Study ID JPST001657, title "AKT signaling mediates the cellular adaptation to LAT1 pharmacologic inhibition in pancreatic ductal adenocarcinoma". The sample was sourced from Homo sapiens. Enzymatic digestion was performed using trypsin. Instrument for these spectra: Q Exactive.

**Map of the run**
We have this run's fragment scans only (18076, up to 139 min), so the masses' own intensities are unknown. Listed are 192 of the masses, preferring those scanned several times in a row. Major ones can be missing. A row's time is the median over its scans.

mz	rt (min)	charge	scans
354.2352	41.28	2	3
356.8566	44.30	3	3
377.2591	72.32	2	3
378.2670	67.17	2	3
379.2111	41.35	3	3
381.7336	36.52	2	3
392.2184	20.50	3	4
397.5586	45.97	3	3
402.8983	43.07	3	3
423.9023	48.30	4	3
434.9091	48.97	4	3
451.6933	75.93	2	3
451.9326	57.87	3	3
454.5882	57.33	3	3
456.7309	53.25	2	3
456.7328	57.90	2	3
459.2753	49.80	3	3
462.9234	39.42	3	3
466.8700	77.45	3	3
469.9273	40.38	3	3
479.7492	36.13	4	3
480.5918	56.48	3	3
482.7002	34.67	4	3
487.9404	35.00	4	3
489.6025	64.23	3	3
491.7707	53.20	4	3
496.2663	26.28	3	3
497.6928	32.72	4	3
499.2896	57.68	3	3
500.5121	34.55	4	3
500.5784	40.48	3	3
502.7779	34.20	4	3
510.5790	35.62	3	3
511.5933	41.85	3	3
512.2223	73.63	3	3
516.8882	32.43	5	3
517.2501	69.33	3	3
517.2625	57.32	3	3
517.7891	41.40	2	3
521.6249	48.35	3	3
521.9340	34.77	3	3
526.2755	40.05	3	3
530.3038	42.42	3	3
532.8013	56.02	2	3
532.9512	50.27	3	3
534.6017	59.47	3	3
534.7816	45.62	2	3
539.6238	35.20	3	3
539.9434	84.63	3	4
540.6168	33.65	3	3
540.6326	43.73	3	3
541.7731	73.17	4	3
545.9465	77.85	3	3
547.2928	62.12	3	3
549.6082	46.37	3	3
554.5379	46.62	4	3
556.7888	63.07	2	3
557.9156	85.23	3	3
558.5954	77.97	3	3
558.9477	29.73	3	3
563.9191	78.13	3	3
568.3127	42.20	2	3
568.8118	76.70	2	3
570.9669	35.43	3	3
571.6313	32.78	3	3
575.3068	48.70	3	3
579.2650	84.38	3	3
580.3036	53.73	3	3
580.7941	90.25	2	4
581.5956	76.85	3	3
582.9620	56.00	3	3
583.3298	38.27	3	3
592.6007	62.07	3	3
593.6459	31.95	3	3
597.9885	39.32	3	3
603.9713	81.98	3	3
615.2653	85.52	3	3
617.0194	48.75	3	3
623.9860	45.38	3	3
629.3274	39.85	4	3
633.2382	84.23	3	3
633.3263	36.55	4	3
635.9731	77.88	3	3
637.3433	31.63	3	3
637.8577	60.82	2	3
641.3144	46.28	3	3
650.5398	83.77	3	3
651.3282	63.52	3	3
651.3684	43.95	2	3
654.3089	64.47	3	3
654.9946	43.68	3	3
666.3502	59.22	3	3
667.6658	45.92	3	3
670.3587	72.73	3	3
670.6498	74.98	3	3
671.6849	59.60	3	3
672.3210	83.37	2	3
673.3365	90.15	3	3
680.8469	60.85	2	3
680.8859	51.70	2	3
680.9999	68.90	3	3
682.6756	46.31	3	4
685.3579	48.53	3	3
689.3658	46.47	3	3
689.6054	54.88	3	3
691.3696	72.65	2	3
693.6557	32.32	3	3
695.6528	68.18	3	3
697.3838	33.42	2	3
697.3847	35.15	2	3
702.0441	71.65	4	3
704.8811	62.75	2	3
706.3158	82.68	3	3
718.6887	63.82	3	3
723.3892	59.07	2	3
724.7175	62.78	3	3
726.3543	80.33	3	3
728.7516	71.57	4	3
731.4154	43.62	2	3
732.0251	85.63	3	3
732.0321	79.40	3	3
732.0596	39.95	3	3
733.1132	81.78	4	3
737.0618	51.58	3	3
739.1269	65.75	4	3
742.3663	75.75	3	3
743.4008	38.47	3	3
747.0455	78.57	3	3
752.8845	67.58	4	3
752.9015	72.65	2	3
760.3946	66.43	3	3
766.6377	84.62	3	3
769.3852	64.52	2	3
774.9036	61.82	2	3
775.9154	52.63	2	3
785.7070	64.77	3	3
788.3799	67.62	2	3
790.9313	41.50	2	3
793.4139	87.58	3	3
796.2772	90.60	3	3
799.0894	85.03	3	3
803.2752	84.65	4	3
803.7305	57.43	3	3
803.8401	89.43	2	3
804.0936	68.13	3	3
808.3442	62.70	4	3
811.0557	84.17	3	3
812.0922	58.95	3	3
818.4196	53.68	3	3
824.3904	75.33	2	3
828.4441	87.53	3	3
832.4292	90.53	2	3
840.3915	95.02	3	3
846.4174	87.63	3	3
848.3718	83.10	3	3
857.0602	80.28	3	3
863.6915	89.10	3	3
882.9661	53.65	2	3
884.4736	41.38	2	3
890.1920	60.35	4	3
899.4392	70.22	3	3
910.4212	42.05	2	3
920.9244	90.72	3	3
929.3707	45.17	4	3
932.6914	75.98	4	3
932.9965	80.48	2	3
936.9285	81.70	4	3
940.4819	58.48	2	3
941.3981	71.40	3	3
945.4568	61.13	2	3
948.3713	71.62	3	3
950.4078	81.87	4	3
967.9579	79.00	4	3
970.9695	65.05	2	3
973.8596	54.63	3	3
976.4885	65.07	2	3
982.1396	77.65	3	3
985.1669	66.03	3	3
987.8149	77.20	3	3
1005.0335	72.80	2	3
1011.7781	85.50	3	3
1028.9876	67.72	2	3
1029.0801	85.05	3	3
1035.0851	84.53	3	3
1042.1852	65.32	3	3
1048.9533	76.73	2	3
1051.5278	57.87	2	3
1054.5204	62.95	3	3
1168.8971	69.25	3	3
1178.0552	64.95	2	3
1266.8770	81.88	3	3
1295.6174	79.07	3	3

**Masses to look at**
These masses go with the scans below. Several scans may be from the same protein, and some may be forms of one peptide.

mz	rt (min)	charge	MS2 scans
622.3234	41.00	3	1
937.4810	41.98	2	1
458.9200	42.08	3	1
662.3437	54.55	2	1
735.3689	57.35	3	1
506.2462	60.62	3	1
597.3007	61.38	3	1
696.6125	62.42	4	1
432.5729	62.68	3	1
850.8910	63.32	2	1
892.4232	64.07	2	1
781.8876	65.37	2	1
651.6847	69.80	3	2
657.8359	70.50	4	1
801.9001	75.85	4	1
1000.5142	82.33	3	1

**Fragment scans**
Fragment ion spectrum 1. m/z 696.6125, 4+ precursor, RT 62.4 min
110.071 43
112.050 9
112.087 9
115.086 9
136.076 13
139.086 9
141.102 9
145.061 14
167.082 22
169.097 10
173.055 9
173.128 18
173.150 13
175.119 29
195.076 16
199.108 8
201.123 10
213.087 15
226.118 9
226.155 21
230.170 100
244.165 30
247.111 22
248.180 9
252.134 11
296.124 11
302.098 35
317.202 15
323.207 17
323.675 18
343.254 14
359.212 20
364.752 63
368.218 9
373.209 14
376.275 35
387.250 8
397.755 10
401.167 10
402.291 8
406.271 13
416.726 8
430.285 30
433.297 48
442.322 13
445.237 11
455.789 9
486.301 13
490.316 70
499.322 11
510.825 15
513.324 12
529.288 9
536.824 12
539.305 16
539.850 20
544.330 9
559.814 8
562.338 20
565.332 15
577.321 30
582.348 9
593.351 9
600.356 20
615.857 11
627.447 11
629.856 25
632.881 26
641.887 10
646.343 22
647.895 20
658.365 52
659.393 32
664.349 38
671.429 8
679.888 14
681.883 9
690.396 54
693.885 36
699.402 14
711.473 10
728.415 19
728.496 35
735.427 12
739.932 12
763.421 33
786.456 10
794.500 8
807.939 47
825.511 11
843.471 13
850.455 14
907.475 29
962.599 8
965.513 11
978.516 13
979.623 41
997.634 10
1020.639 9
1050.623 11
Likeliest peptide: [+229.1629]-SLM[+15.9949]SVSGAETVNGEVPAT[+79.9663]PVK[+229.1629]R
ID confidence: near certain
Source protein: RELT-like protein 1 (RELL1, Q8IUW5)
What each peak is: 230.170 [tag ion]; 490.316 [y7-H3PO4++]; 364.752 [y4++]; 979.623 [y7-H3PO4]; 664.349 [b4]; 728.496 [y4]; 763.421 [b5]; 577.321 [b3]; 430.285 [b2]; 907.475 [b7]; 175.119 [y1]; 632.881 [y10-H3PO4++]; 646.343 [b4-H2O]; 539.850 [y8-H3PO4++]; 600.356 [b4-CH4SO]; 539.305 [y7++]; 317.202 [b1]; 850.455 [b6]; 978.516 [b8]; 843.471 [b7-CH4SO]; 406.271 [y5-H3PO4++]; 735.427 [a5]; 513.324 [b3-CH4SO]; 711.473 [y4-NH3]; 786.456 [b6-CH4SO]; 112.087 [imm(R-NH3)]; 402.291 [a2]

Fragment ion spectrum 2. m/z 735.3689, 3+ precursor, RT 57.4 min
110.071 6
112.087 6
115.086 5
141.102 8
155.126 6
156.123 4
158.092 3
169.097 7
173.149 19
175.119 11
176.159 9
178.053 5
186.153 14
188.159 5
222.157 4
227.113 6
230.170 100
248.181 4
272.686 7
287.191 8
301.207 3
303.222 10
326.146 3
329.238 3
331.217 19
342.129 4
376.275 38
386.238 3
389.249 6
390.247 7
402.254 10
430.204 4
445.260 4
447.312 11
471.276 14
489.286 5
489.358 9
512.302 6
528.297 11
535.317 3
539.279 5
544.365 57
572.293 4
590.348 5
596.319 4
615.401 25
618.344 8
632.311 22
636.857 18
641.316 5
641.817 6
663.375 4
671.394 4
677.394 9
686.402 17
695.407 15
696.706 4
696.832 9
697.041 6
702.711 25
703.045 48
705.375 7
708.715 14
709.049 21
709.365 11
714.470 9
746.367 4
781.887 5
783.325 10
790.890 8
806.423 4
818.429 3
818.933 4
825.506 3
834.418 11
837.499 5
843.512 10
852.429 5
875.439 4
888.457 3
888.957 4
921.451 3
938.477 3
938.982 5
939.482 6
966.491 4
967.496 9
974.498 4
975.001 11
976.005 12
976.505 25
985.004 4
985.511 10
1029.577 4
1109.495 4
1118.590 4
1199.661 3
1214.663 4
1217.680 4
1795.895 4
Likeliest peptide: [+229.1629]-TASFS[+79.9663]ESRADEVAPAK[+229.1629]
ID confidence: toss-up
Not ruled out: [+229.1629]-TAS[+79.9663]FSESRADEVAPAK[+229.1629] [toss-up]; [+229.1629]-TASFSES[+79.9663]RADEVAPAK[+229.1629] [long shot]
The peaks do not settle the modification site.
Source protein: ATP-citrate synthase (ACLY, P53396)
What each peak is (best match): 230.170 [tag ion]; 544.365 [y3]; 703.045 [precursor-H3PO4+++ 13C]; 376.275 [y1]; 615.401 [y4]; 702.711 [precursor-H3PO4+++]; 632.311 [b10-H3PO4++]; 331.217 [b1]; 636.857 [y10++]; 471.276 [b3-H2O]; 447.312 [y2]; 834.418 [b6-H3PO4]; 303.222 [a1]; 402.254 [b2]; 843.512 [y6]; 714.470 [y5]; 696.832 [b11-H3PO4++]; 618.344 [b4-H2O]; 705.375 [b5-H3PO4]; 272.686 [y3++]; 112.087 [imm(R-NH3)]; 781.887 [b13-H3PO4++]; 539.279 [b8-H3PO4++]; 489.286 [b3]; 888.957 [y15-H3PO4++ 13C]; 1029.577 [y8]; 430.204 [internal SRAD]; 746.367 [b12-H3PO4++]; 888.457 [y15-H3PO4++]; 921.451 [b7-H3PO4]; 825.506 [y6-H2O]

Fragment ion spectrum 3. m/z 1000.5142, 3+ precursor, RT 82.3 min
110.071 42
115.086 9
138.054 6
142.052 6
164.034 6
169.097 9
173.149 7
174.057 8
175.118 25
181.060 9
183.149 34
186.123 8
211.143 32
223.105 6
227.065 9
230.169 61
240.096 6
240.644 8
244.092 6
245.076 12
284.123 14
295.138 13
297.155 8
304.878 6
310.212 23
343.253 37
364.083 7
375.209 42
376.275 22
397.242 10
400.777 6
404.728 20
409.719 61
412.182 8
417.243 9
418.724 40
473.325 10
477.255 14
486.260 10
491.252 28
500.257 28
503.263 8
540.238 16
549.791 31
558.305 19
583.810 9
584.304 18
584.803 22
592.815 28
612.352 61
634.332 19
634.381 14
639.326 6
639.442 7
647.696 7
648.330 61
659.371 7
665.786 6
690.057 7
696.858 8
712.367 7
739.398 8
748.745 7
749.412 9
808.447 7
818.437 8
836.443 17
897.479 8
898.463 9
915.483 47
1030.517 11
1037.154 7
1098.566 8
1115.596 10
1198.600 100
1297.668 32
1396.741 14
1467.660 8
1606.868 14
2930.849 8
Likeliest peptide: [+229.1629]-LPGDHSYVS[+79.9663]QPLVVPADQQLEIER
ID confidence: very likely
Source protein: Protein FAM171A1 (FAM171A1, Q5VUB5)
What each peak is: 1198.600 [y10]; 230.169 [tag ion]; 612.352 [b4]; 409.719 [b6-H2O++]; 648.330 [b10-H3PO4++]; 915.483 [y7]; 375.209 [b5++]; 110.071 [imm(H)]; 418.724 [b6++]; 343.253 [b1]; 183.149 [internal PL-CO]; 211.143 [internal PL]; 1297.668 [y11]; 549.791 [b8++]; 491.252 [b7-H2O++]; 500.257 [b7++]; 175.118 [y1]; 310.212 [internal PLV]; 584.803 [b9-H3PO4++ 13C]; 584.304 [b9-H3PO4++]; 836.443 [b6]; 540.238 [internal PADQQ]; 1396.741 [y12]; 1606.868 [y14]; 284.123 [internal PAD]; 1030.517 [y8]; 417.243 [y3]; 898.463 [y7-NH3]; 749.412 [b5]; 169.097 [internal PA]; 1098.566 [b8]; 897.479 [y7-H2O]; 696.858 [b11-H3PO4++]; 818.437 [b6-H2O]; 412.182 [internal PADQ]; 808.447 [a6]; 659.371 [y5]; 244.092 [internal DQ]

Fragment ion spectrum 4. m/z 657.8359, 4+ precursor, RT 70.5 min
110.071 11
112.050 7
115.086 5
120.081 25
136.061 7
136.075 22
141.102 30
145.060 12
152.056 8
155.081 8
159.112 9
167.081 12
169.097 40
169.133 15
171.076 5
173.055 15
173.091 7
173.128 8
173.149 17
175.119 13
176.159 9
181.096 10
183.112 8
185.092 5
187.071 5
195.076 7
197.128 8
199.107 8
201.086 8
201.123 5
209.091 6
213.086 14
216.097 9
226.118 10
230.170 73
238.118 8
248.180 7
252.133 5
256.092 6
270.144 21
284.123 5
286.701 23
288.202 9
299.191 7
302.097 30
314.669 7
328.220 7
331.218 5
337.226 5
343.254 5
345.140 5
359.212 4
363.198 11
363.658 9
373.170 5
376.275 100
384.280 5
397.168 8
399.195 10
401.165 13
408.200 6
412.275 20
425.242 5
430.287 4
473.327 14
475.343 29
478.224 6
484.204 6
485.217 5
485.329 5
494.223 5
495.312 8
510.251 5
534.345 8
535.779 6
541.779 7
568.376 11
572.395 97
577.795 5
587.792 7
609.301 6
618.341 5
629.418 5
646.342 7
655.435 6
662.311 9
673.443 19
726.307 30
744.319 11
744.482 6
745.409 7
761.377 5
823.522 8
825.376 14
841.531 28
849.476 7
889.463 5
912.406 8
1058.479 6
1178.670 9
Likeliest peptide: [+229.1629]-S[+79.9663]LM[+15.9949]SVSGAETVN[+0.9840]GEVPATPVK[+229.1629]
ID confidence: likely
Not ruled out: [+229.1629]-S[+79.9663]LM[+15.9949]SVSGAETVNGEVPATPVK[+229.1629] picked at isotope +1 [long shot]
A deamidated peptide is hard to tell from a heavier isotope of the unmodified one.
Source protein: RELT-like protein 1 (RELL1, Q8IUW5)
What each peak is (best match): 376.275 [y1]; 572.395 [y3]; 230.170 [tag ion]; 302.097 [internal N[+0.9840]GE]; 726.307 [b4-H2O]; 475.343 [y2]; 841.531 [y6]; 286.701 [y3++]; 270.144 [internal PAT]; 412.275 [b2-H3PO4]; 673.443 [y4]; 825.376 [b5-H2O]; 401.165 [internal VN[+0.9840]GE]; 744.319 [b4]; 216.097 [internal SGA]; 823.522 [y6-H2O]; 397.168 [b1]; 912.406 [b6-H2O]; 745.409 [b5-H3PO4]; 328.220 [y4-H2O++]; 646.342 [b4-H3PO4]; 744.482 [y5]; 655.435 [y4-H2O]; 1058.479 [b8]; 252.133 [internal PAT-H2O]; 510.251 [b2]; 337.226 [y4++]; 373.170 [internal TVN[+0.9840]G]; 345.140 [internal SGAE]; 889.463 [b7-H3PO4]

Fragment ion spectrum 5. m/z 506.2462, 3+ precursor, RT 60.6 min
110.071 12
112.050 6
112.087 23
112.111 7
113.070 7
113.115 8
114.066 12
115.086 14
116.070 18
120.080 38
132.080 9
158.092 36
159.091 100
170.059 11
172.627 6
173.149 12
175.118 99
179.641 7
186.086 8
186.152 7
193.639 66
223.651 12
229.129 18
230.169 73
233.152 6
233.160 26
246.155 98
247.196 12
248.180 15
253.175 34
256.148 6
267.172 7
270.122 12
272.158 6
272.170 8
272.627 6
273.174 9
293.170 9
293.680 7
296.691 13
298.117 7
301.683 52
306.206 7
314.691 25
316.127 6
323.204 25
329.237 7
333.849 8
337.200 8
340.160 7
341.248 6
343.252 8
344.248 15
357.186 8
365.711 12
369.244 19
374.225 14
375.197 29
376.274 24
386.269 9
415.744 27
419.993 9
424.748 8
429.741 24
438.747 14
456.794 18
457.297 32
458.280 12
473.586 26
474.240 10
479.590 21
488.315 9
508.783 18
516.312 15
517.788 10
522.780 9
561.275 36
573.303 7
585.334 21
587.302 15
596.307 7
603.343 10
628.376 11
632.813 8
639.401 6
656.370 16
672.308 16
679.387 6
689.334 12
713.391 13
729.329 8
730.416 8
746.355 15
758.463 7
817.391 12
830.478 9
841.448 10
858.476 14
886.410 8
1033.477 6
Likeliest peptide: [+229.1629]-RFS[+79.9663]AGQWEAR
ID confidence: near certain
Source protein: Ribosomal biogenesis protein LAS1L (LAS1L, Q9Y4W2)
What each peak is: 159.091 [imm(W)]; 175.118 [y1]; 246.155 [y2]; 230.169 [tag ion]; 193.639 [b1++]; 301.683 [b3-H3PO4++]; 120.080 [imm(F)]; 561.275 [y4]; 158.092 [y1-NH3]; 375.197 [y3]; 473.586 [precursor-H3PO4+++]; 429.741 [b6-H3PO4++]; 112.087 [imm(R-NH3)]; 229.129 [y2-NH3]; 672.308 [y5-NH3]; 587.302 [b8-H3PO4++]; 746.355 [y6]; 516.312 [b2-NH3]; 858.476 [b6-H3PO4]; 689.334 [y5]; 817.391 [y7]; 365.711 [b5-H3PO4++]; 386.269 [b1]; 522.780 [b7-H3PO4++]; 337.200 [b4-H3PO4++]; 730.416 [b5-H3PO4]; 886.410 [y8-H3PO4]; 186.086 [internal GQ]; 729.329 [y6-NH3]; 357.186 [y3-H2O]; 298.117 [internal WE-H2O]; 267.172 [b2++]; 1033.477 [y9-H3PO4]; 272.627 [y4-NH3++]; 316.127 [internal WE]

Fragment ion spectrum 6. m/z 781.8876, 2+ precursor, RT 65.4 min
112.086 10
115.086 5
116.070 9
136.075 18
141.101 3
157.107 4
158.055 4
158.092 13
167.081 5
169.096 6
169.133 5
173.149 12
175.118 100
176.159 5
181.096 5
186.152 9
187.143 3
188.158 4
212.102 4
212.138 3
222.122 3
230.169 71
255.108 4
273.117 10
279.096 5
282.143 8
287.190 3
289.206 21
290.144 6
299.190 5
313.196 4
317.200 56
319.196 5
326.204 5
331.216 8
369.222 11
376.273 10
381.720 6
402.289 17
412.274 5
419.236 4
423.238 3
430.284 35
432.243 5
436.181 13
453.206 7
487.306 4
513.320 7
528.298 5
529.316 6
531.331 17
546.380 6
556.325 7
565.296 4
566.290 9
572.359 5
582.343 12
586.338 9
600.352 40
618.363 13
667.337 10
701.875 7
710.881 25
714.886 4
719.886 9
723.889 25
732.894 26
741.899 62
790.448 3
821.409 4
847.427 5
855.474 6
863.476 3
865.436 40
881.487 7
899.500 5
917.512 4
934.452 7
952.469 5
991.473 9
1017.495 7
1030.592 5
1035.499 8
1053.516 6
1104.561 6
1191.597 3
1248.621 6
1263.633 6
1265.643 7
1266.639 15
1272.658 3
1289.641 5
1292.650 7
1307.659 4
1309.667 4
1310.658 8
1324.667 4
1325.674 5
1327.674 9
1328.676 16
Likeliest peptide: [+229.1629]-SITS[+79.9663]PTTLYDR
ID confidence: very likely
Not ruled out: [+229.1629]-SITSPT[+79.9663]TLYDR [long shot]
The peaks do not settle the modification site.
Source protein: Retinoblastoma-like protein 2 (RBL2, Q08999)
What each peak is (best match): 175.118 [y1]; 230.169 [tag ion]; 317.200 [b1]; 865.436 [y7]; 600.352 [b4-H3PO4]; 430.284 [b2]; 732.894 [precursor-H3PO4++]; 289.206 [a1]; 136.075 [imm(Y)]; 402.289 [a2]; 531.331 [b3]; 436.181 [y3-NH3]; 158.092 [y1-NH3]; 273.117 [y2-NH3]; 112.086 [imm(R-NH3)]; 667.337 [y5]; 566.290 [y4]; 1035.499 [y9-H3PO4]; 453.206 [y3]; 934.452 [y8-H3PO4]; 513.320 [b3-H2O]; 290.144 [y2]; 279.096 [internal YD]; 847.427 [y7-H2O]; 412.274 [b2-H2O]; 899.500 [b7-H3PO4]; 157.107 [y1-H2O]

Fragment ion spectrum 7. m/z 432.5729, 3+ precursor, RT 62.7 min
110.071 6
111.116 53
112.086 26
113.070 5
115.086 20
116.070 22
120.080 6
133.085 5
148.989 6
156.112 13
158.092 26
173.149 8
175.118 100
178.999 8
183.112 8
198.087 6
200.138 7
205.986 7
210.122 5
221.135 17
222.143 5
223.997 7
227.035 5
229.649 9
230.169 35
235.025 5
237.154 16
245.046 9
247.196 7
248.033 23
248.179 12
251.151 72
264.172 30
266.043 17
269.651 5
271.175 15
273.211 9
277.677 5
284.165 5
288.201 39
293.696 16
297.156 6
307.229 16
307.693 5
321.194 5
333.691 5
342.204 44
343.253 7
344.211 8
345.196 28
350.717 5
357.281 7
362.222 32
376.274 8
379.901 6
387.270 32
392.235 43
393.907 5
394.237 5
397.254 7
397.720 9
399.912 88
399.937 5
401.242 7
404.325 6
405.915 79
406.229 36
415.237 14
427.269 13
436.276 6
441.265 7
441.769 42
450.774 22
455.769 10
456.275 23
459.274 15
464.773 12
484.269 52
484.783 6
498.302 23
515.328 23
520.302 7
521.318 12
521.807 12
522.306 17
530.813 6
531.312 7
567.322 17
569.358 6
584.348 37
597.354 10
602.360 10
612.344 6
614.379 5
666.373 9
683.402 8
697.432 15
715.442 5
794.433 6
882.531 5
Likeliest peptide: [+229.1629]-DRLS[+79.9663]QVLR
ID confidence: near certain
Source protein: Endoplasmic reticulum transmembrane helix translocase (ATP13A1, Q9HD20)
What each peak is: 175.118 [y1]; 399.912 [precursor-H3PO4+++]; 251.151 [b2++]; 484.269 [b2-NH3]; 342.204 [b4-H3PO4++]; 288.201 [y2]; 584.348 [y5-H3PO4]; 406.229 [b5-H3PO4++]; 230.169 [tag ion]; 387.270 [y3]; 345.196 [b1]; 158.092 [y1-NH3]; 112.086 [imm(R-NH3)]; 498.302 [y4-NH3]; 515.328 [y4]; 271.175 [y2-NH3]; 697.432 [y6-H3PO4]; 427.269 [y7-H3PO4++]; 455.769 [b6-H3PO4++]; 597.354 [b3-NH3]; 683.402 [b4-H3PO4]; 614.379 [b3]; 307.693 [b3++]

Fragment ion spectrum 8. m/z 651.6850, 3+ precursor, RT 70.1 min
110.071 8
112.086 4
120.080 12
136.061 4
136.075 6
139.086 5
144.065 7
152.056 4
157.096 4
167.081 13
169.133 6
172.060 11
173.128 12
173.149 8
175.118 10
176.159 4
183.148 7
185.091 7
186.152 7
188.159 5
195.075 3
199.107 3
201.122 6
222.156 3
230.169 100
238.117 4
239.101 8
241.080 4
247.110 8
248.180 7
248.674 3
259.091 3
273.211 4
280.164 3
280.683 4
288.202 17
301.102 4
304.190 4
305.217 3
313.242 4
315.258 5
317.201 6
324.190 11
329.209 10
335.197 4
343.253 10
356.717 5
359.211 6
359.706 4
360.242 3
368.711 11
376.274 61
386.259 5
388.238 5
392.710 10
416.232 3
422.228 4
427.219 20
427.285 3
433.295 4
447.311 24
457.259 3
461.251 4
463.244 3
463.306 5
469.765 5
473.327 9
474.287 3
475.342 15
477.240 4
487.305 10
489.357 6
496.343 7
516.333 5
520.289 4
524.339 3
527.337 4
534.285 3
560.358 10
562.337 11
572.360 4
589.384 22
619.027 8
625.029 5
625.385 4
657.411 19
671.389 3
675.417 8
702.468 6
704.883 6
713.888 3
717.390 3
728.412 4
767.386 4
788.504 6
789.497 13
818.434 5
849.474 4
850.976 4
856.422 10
Likeliest peptide: [+229.1629]-EGPRDS[+79.9663]ITLLDAK[+229.1629]
ID confidence: very likely
Source protein: Mdm2-binding protein (MTBP, Q96DY7)
What each peak is: 230.169 [tag ion]; 376.274 [y1]; 447.311 [y2]; 427.219 [b6-H3PO4++]; 657.411 [y4-H2O]; 562.337 [y3]; 329.209 [y4-H2O++]; 392.710 [b5++]; 619.027 [precursor-H3PO4+++]; 675.417 [y4]; 788.504 [y5]; 359.211 [b1]; 704.883 [b11-H3PO4++]; 388.238 [a2]; 767.386 [b5-NH3]; 335.197 [b4++]; 112.086 [imm(R-NH3)]; 534.285 [b8-H3PO4++]; 416.232 [b2]

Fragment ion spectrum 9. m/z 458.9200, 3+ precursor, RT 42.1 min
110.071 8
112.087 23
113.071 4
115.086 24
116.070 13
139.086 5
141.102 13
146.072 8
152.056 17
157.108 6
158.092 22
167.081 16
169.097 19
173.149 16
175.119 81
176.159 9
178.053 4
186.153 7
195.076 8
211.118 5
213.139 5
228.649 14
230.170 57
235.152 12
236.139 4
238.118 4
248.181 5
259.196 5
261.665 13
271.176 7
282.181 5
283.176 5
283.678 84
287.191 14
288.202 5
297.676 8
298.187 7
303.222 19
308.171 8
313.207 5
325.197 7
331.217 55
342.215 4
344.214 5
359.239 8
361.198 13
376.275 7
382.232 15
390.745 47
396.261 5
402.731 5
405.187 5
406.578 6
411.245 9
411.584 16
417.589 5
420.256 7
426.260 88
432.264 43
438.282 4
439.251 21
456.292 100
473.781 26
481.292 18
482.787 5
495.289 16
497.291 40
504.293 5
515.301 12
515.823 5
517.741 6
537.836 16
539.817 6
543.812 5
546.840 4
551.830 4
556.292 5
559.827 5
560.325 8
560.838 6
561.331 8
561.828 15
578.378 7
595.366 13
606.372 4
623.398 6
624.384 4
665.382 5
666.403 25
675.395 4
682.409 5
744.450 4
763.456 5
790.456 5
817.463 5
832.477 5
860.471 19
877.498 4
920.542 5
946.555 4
Likeliest peptide: [+229.1629]-TPS[+79.9663]PARPALR
ID confidence: near certain
Source protein: DNA replication factor Cdt1 (CDT1, Q9H211)
What each peak is: 456.292 [y4]; 426.260 [precursor-H3PO4+++]; 175.119 [y1]; 230.170 [tag ion]; 331.217 [b1]; 390.745 [y7++]; 497.291 [b3-H3PO4]; 473.781 [y9-H3PO4++]; 666.403 [y6-NH3]; 112.087 [imm(R-NH3)]; 158.092 [y1-NH3]; 303.222 [a1]; 169.097 [internal PA]; 495.289 [b8-H3PO4++]; 382.232 [y7-NH3++]; 228.649 [y4++]; 595.366 [y5-NH3]; 141.102 [internal PA-CO]; 411.245 [b6-H3PO4++]; 359.239 [y3]; 271.176 [y2-NH3]; 298.187 [y5-NH3++]; 325.197 [internal PAR]; 157.108 [y1-H2O]; 763.456 [y7-NH3]; 665.382 [b5-H3PO4]; 288.202 [y2]; 282.181 [internal PAL]; 438.282 [y4-H2O]; 551.830 [b9-H3PO4++]; 342.215 [y6++]; 606.372 [internal PARPAL]; 946.555 [y9-H3PO4]

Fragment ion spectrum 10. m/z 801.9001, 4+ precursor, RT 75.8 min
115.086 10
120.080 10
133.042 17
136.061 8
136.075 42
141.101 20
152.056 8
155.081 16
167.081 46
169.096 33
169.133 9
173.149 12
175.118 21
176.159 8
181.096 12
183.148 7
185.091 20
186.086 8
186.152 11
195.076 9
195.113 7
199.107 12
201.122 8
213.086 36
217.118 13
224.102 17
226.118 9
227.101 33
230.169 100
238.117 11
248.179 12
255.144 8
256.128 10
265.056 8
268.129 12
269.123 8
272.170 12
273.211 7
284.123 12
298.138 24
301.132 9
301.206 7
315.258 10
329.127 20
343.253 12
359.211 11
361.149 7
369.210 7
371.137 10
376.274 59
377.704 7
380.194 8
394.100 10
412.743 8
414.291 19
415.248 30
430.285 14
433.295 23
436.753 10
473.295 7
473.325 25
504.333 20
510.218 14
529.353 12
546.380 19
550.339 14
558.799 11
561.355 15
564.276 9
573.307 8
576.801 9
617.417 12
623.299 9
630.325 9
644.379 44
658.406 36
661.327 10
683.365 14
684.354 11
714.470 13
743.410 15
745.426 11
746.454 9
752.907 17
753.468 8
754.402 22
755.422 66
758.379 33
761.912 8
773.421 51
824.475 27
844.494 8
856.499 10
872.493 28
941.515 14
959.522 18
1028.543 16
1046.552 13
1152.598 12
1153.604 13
Likeliest peptide: [+229.1629]-LSVDEVSSPSTPEAPDIPAC[+57.0215]PS[+79.9663]PGQK[+229.1629] picked at isotope +1
ID confidence: near certain
Source protein: DNA replication factor Cdt1 (CDT1, Q9H211)
What each peak is: 230.169 [tag ion]; 376.274 [y1]; 773.421 [b5]; 644.379 [b4]; 658.406 [y4]; 872.493 [b6]; 824.475 [y6-H3PO4]; 298.138 [internal PEA]; 504.333 [y2]; 329.127 [internal PAC[+57.0215]]; 959.522 [b7]; 133.042 [imm(C(cam))]; 1028.543 [b8-H2O]; 561.355 [y3]; 941.515 [b7-H2O]; 510.218 [internal PEAPD]; 430.285 [b2]; 1046.552 [b8]; 1153.604 [y9-H3PO4 13C]; 343.253 [b1]; 284.123 [internal APD]; 1152.598 [y9-H3PO4]; 529.353 [b3]; 745.426 [a5]; 315.258 [a1]; 623.299 [internal PEAPDI]; 576.801 [y9-H3PO4++]; 412.743 [y6-H3PO4++]; 844.494 [a6]

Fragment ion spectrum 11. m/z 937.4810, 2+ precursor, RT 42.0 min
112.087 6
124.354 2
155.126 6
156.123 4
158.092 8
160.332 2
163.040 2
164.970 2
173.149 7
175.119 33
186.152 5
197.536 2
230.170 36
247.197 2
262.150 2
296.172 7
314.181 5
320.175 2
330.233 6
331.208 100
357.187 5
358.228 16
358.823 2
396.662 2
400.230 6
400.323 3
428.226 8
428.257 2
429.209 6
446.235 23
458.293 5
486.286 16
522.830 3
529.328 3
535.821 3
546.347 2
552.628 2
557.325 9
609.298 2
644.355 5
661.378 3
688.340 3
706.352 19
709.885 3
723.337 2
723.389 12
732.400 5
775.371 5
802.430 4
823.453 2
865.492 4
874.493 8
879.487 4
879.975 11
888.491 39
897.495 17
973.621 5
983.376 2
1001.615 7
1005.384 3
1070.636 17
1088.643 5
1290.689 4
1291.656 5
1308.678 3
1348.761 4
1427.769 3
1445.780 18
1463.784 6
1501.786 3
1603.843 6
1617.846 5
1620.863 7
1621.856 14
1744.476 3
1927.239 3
Likeliest peptide: [+229.1629]-QQASK[+229.1629]SPY[+79.9663]N[+0.9840]GVR
ID confidence: likely
Source protein: Cyclin-L1 (CCNL1, Q9UK58), if the peptide is right
What each peak is: 331.208 [y3]; 888.491 [precursor-H3PO4++]; 230.170 [tag ion]; 175.119 [y1]; 446.235 [y4]; 706.352 [b8-NH3++]; 1070.636 [b6-H2O]; 358.228 [b1]; 486.286 [b2]; 557.325 [b3]; 158.092 [y1-NH3]; 428.226 [y4-H2O]; 1001.615 [b5]; 112.087 [imm(R-NH3)]; 429.209 [y4-NH3]; 330.233 [a1]; 1088.643 [b6]; 644.355 [b4]; 973.621 [a5]; 314.181 [y3-NH3]; 458.293 [a2]; 535.821 [b6-H2O++]; 529.328 [a3]

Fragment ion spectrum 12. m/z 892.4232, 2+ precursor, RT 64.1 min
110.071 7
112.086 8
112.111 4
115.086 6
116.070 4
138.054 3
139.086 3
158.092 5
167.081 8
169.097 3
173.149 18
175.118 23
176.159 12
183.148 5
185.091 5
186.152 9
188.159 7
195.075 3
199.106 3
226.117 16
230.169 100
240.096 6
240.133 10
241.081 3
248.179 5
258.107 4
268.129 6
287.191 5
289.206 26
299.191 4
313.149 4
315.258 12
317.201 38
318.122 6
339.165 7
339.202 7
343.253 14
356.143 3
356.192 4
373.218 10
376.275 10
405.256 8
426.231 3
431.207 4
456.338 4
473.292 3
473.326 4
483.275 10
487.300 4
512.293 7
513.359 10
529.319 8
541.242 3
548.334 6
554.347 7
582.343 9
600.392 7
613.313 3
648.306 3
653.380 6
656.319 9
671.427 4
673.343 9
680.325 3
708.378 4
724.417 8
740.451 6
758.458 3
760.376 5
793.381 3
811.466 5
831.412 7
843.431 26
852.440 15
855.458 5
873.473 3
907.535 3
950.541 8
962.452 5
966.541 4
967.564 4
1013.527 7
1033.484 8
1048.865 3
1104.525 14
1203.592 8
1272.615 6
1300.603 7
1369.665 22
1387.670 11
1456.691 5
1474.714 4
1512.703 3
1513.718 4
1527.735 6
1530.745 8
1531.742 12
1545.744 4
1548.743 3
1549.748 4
Likeliest peptide: [+229.1629]-SPS[+79.9663]VAAMASPQLC[+57.0215]R
ID confidence: very likely
Not ruled out: [+229.1629]-S[+79.9663]PSVAAMASPQLC[+57.0215]R [long shot]
The peaks do not settle the modification site.
Source protein: Isoform 2 of 3-mercaptopyruvate sulfurtransferase (MPST, P25325-2)
What each peak is (best match): 230.169 [tag ion]; 317.201 [b1]; 289.206 [a1]; 843.431 [precursor-H3PO4++]; 175.118 [y1]; 1369.665 [y13-H3PO4]; 1104.525 [y10]; 483.275 [b3-H3PO4]; 582.343 [b4-H3PO4]; 673.343 [y5]; 656.319 [y5-NH3]; 1203.592 [y11]; 724.417 [b6-H3PO4]; 1033.484 [y9]; 112.086 [imm(R-NH3)]; 831.412 [y7]; 1013.527 [b9-H3PO4]; 339.202 [internal PQL]; 653.380 [b5-H3PO4]; 318.122 [y2-NH3]; 1272.615 [y12-H3PO4]; 158.092 [y1-NH3]; 760.376 [y6]; 855.458 [b7-H3PO4]; 962.452 [y8]; 313.149 [internal SPQ]; 431.207 [y3-NH3]; 680.325 [b4]; 426.231 [internal SPQL]

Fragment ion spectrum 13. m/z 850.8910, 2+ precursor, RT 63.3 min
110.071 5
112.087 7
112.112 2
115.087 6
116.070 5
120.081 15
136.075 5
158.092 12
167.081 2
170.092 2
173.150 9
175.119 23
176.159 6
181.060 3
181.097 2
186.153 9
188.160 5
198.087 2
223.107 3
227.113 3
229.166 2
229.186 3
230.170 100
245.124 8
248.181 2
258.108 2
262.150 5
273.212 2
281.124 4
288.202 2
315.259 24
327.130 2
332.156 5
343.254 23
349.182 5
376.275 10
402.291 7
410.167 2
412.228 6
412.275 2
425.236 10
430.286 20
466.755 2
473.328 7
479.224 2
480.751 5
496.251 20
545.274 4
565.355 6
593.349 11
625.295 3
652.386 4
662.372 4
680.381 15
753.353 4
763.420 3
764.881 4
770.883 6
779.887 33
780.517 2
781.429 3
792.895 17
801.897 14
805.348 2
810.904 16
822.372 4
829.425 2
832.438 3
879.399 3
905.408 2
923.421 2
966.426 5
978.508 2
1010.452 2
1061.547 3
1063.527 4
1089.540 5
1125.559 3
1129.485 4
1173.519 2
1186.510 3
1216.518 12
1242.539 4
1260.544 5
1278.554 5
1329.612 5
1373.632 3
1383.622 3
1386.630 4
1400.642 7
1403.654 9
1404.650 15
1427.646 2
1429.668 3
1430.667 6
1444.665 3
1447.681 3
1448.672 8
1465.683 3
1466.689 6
Likeliest peptide: [+229.1629]-LSYSTS[+79.9663]QEFSSR
ID confidence: near certain
Source protein: Protein FAM171A1 (FAM171A1, Q5VUB5)
What each peak is: 230.170 [tag ion]; 315.259 [a1]; 175.119 [y1]; 343.254 [b1]; 430.286 [b2]; 496.251 [y4]; 680.381 [b4]; 120.081 [imm(F)]; 801.897 [precursor-H3PO4++]; 158.092 [y1-NH3]; 593.349 [b3]; 245.124 [y2-NH3]; 402.291 [a2]; 112.087 [imm(R-NH3)]; 565.355 [a3]; 349.182 [y3]; 1260.544 [y11-H3PO4]; 332.156 [y3-NH3]; 136.075 [imm(Y)]; 262.150 [y2]; 753.353 [y6]; 822.372 [y7-H3PO4]; 662.372 [b4-H2O]; 652.386 [a4]; 625.295 [y5]; 763.420 [b5-H2O]; 781.429 [b5]; 412.275 [b2-H2O]; 1173.519 [y10-H3PO4]; 978.508 [b7-H3PO4]; 923.421 [y8-H3PO4]; 479.224 [y4-NH3]; 1010.452 [y9-H3PO4]

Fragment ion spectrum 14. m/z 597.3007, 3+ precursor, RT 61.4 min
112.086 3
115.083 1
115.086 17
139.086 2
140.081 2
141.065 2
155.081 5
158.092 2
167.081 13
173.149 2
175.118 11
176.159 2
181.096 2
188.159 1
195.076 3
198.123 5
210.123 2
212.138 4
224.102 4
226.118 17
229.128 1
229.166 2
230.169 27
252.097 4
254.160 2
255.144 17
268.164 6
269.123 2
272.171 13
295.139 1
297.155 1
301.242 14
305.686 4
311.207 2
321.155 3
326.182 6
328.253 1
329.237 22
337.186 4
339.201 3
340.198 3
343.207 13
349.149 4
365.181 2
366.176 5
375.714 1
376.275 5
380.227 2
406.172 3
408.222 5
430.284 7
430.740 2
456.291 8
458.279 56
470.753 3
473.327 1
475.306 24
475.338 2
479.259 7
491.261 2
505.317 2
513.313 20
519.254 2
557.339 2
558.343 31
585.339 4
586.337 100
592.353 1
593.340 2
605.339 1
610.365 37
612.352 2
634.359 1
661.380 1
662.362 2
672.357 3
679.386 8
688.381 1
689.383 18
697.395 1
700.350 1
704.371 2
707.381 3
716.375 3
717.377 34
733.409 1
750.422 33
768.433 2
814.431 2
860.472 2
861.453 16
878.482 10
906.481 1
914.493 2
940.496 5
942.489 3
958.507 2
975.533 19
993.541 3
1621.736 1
Likeliest peptide: [+229.1629]-VEQMPQAS[+79.9663]PGLAPR
ID confidence: near certain
Source protein: MICAL-like protein 1 (MICALL1, Q8N3F8)
What each peak is: 586.337 [b3]; 458.279 [b2]; 610.365 [y6]; 717.377 [b4]; 750.422 [y8-H3PO4]; 558.343 [a3]; 230.169 [tag ion]; 329.237 [b1]; 513.313 [y5]; 975.533 [y10-H3PO4]; 689.383 [a4]; 255.144 [y2-NH3]; 226.118 [internal PQ]; 301.242 [a1]; 272.171 [y2]; 343.207 [y3]; 175.118 [y1]; 878.482 [y9-H3PO4]; 679.386 [y7-H3PO4]; 456.291 [y4]; 430.284 [a2]; 326.182 [y3-NH3]; 268.164 [internal PGL]; 198.123 [internal PQ-CO]; 155.081 [internal PG]; 305.686 [y6++]; 942.489 [b6]; 112.086 [imm(R-NH3)]; 340.198 [y7-H3PO4++]; 339.201 [internal PGLA]; 593.340 [y6-NH3]; 158.092 [y1-NH3]; 254.160 [y2-H2O]; 814.431 [b5]; 914.493 [a6]; 700.350 [b4-NH3]; 375.714 [y8-H3PO4++]; 297.155 [internal PQA]

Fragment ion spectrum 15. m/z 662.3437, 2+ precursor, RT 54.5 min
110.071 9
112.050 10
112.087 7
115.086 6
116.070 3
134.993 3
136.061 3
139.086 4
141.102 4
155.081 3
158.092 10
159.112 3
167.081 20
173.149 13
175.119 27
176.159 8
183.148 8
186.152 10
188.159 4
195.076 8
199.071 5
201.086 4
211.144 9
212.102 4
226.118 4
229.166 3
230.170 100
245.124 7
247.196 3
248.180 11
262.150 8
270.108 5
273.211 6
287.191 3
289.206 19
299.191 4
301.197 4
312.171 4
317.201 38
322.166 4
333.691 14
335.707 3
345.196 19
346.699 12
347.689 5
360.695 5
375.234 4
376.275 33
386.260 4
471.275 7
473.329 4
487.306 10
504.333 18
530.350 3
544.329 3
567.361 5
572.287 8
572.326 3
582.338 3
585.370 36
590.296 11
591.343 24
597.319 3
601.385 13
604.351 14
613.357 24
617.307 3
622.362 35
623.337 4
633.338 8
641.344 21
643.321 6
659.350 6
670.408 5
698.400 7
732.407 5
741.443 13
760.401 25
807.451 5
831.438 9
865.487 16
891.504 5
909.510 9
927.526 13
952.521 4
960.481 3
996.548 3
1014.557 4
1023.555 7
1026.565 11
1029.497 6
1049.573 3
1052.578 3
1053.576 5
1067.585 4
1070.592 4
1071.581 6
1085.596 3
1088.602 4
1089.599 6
Likeliest peptide: [+229.1629]-SPGTS[+79.9663]PLLSR
ID confidence: very likely
Source protein: La-related protein 6 (LARP6, Q9BRS8)
What each peak is: 230.170 [tag ion]; 317.201 [b1]; 585.370 [y5]; 175.119 [y1]; 613.357 [precursor-H3PO4++]; 641.344 [b5-H3PO4]; 289.206 [a1]; 158.092 [y1-NH3]; 909.510 [y9-H3PO4]; 262.150 [y2]; 245.124 [y2-NH3]; 112.087 [imm(R-NH3)]; 471.275 [b3]; 567.361 [y5-H2O]; 375.234 [y3]; 386.260 [a2]; 572.326 [b4]; 544.329 [a4]

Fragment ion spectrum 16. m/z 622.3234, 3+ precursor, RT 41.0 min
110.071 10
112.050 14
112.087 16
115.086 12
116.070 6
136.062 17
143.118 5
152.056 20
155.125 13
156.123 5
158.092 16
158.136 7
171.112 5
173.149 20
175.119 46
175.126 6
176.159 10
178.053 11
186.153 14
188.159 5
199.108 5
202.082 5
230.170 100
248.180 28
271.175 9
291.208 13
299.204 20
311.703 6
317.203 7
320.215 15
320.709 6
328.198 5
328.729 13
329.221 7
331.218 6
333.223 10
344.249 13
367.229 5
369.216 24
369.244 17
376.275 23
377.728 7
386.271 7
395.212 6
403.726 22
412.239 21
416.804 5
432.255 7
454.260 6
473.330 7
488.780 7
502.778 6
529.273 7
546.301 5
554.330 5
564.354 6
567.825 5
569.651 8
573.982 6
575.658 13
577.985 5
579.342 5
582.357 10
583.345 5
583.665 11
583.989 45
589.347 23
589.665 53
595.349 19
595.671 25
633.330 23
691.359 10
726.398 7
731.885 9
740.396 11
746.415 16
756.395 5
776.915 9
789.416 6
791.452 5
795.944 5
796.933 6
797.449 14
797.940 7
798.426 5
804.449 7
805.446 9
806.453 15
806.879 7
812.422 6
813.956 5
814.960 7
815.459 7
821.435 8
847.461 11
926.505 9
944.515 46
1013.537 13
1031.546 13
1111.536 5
Likeliest peptide: [+229.1629]-RPRDS[+79.9663]PTLSNSGIR
ID confidence: near certain
Source protein: Endoplasmic reticulum transmembrane helix translocase (ATP13A1, Q9HD20)
What each peak is: 230.170 [tag ion]; 589.665 [precursor-H3PO4+++]; 175.119 [y1]; 944.515 [y9]; 369.216 [b4-NH3++]; 633.330 [y6]; 412.239 [b5-H3PO4++]; 158.092 [y1-NH3]; 746.415 [y7]; 112.087 [imm(R-NH3)]; 320.215 [b3++]; 1013.537 [y10-H3PO4]; 847.461 [y8]; 740.396 [b12-H3PO4++]; 691.359 [y13-H3PO4++]; 926.505 [y9-H2O]; 271.175 [y2-NH3]; 377.728 [b4++]; 386.271 [b1]; 529.273 [y5-NH3]; 432.255 [y4]; 796.933 [b13-H3PO4++]; 311.703 [b3-NH3++]; 328.198 [y3-NH3]; 546.301 [y5]

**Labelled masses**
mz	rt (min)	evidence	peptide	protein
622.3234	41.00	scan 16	[+229.1629]-RPRDS[+79.9663]PTLSNSGIR	ATP13A1
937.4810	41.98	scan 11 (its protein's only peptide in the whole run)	[+229.1629]-QQASK[+229.1629]SPY[+79.9663]N[+0.9840]GVR (uncertain)	CCNL1, if the peptide is right (rests on one peptide)
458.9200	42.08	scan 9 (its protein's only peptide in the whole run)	[+229.1629]-TPS[+79.9663]PARPALR	CDT1 (rests on one peptide)
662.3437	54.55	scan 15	[+229.1629]-SPGTS[+79.9663]PLLSR	LARP6
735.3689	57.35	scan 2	[+229.1629]-TASFS[+79.9663]ESRADEVAPAK[+229.1629] (site uncertain)	ACLY
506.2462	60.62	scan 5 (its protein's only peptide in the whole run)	[+229.1629]-RFS[+79.9663]AGQWEAR	LAS1L (rests on one peptide)
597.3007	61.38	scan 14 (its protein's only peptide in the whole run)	[+229.1629]-VEQMPQAS[+79.9663]PGLAPR	MICALL1 (rests on one peptide)
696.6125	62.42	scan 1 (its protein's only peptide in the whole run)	[+229.1629]-SLM[+15.9949]SVSGAETVNGEVPAT[+79.9663]PVK[+229.1629]R	RELL1 (rests on one peptide)
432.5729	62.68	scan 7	[+229.1629]-DRLS[+79.9663]QVLR	ATP13A1
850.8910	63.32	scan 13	[+229.1629]-LSYSTS[+79.9663]QEFSSR	FAM171A1
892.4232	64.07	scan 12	[+229.1629]-SPS[+79.9663]VAAMASPQLC[+57.0215]R (site uncertain)	MPST
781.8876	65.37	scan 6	[+229.1629]-SITS[+79.9663]PTTLYDR (site uncertain)	RBL2
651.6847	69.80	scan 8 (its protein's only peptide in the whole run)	[+229.1629]-EGPRDS[+79.9663]ITLLDAK[+229.1629]	MTBP (rests on one peptide)
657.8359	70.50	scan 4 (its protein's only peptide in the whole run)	[+229.1629]-S[+79.9663]LM[+15.9949]SVSGAETVN[+0.9840]GEVPATPVK[+229.1629] (uncertain)	RELL1 (rests on one peptide)
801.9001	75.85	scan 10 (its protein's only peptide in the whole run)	[+229.1629]-LSVDEVSSPSTPEAPDIPAC[+57.0215]PS[+79.9663]PGQK[+229.1629] picked at isotope +1	CDT1 (rests on one peptide)
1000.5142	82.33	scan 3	[+229.1629]-LPGDHSYVS[+79.9663]QPLVVPADQQLEIER	FAM171A1

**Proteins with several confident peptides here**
- Scans 1 and 4: 2 peptides of RELT-like protein 1 (RELL1, Q8IUW5). These scans cover residues 244-265 of its 271 residues.
- Scans 3 and 13: 2 peptides of Protein FAM171A1 (FAM171A1, Q5VUB5). These scans cover residues 417-428 and 590-613 of its 890 residues.
- Scans 7 and 16: 2 peptides of Endoplasmic reticulum transmembrane helix translocase (ATP13A1, Q9HD20). These scans cover residues 895-908 and 932-939 of its 1204 residues.
- Scans 9 and 10: 2 peptides of DNA replication factor Cdt1 (CDT1, Q9H211). These scans cover residues 29-38 and 72-97 of its 546 residues.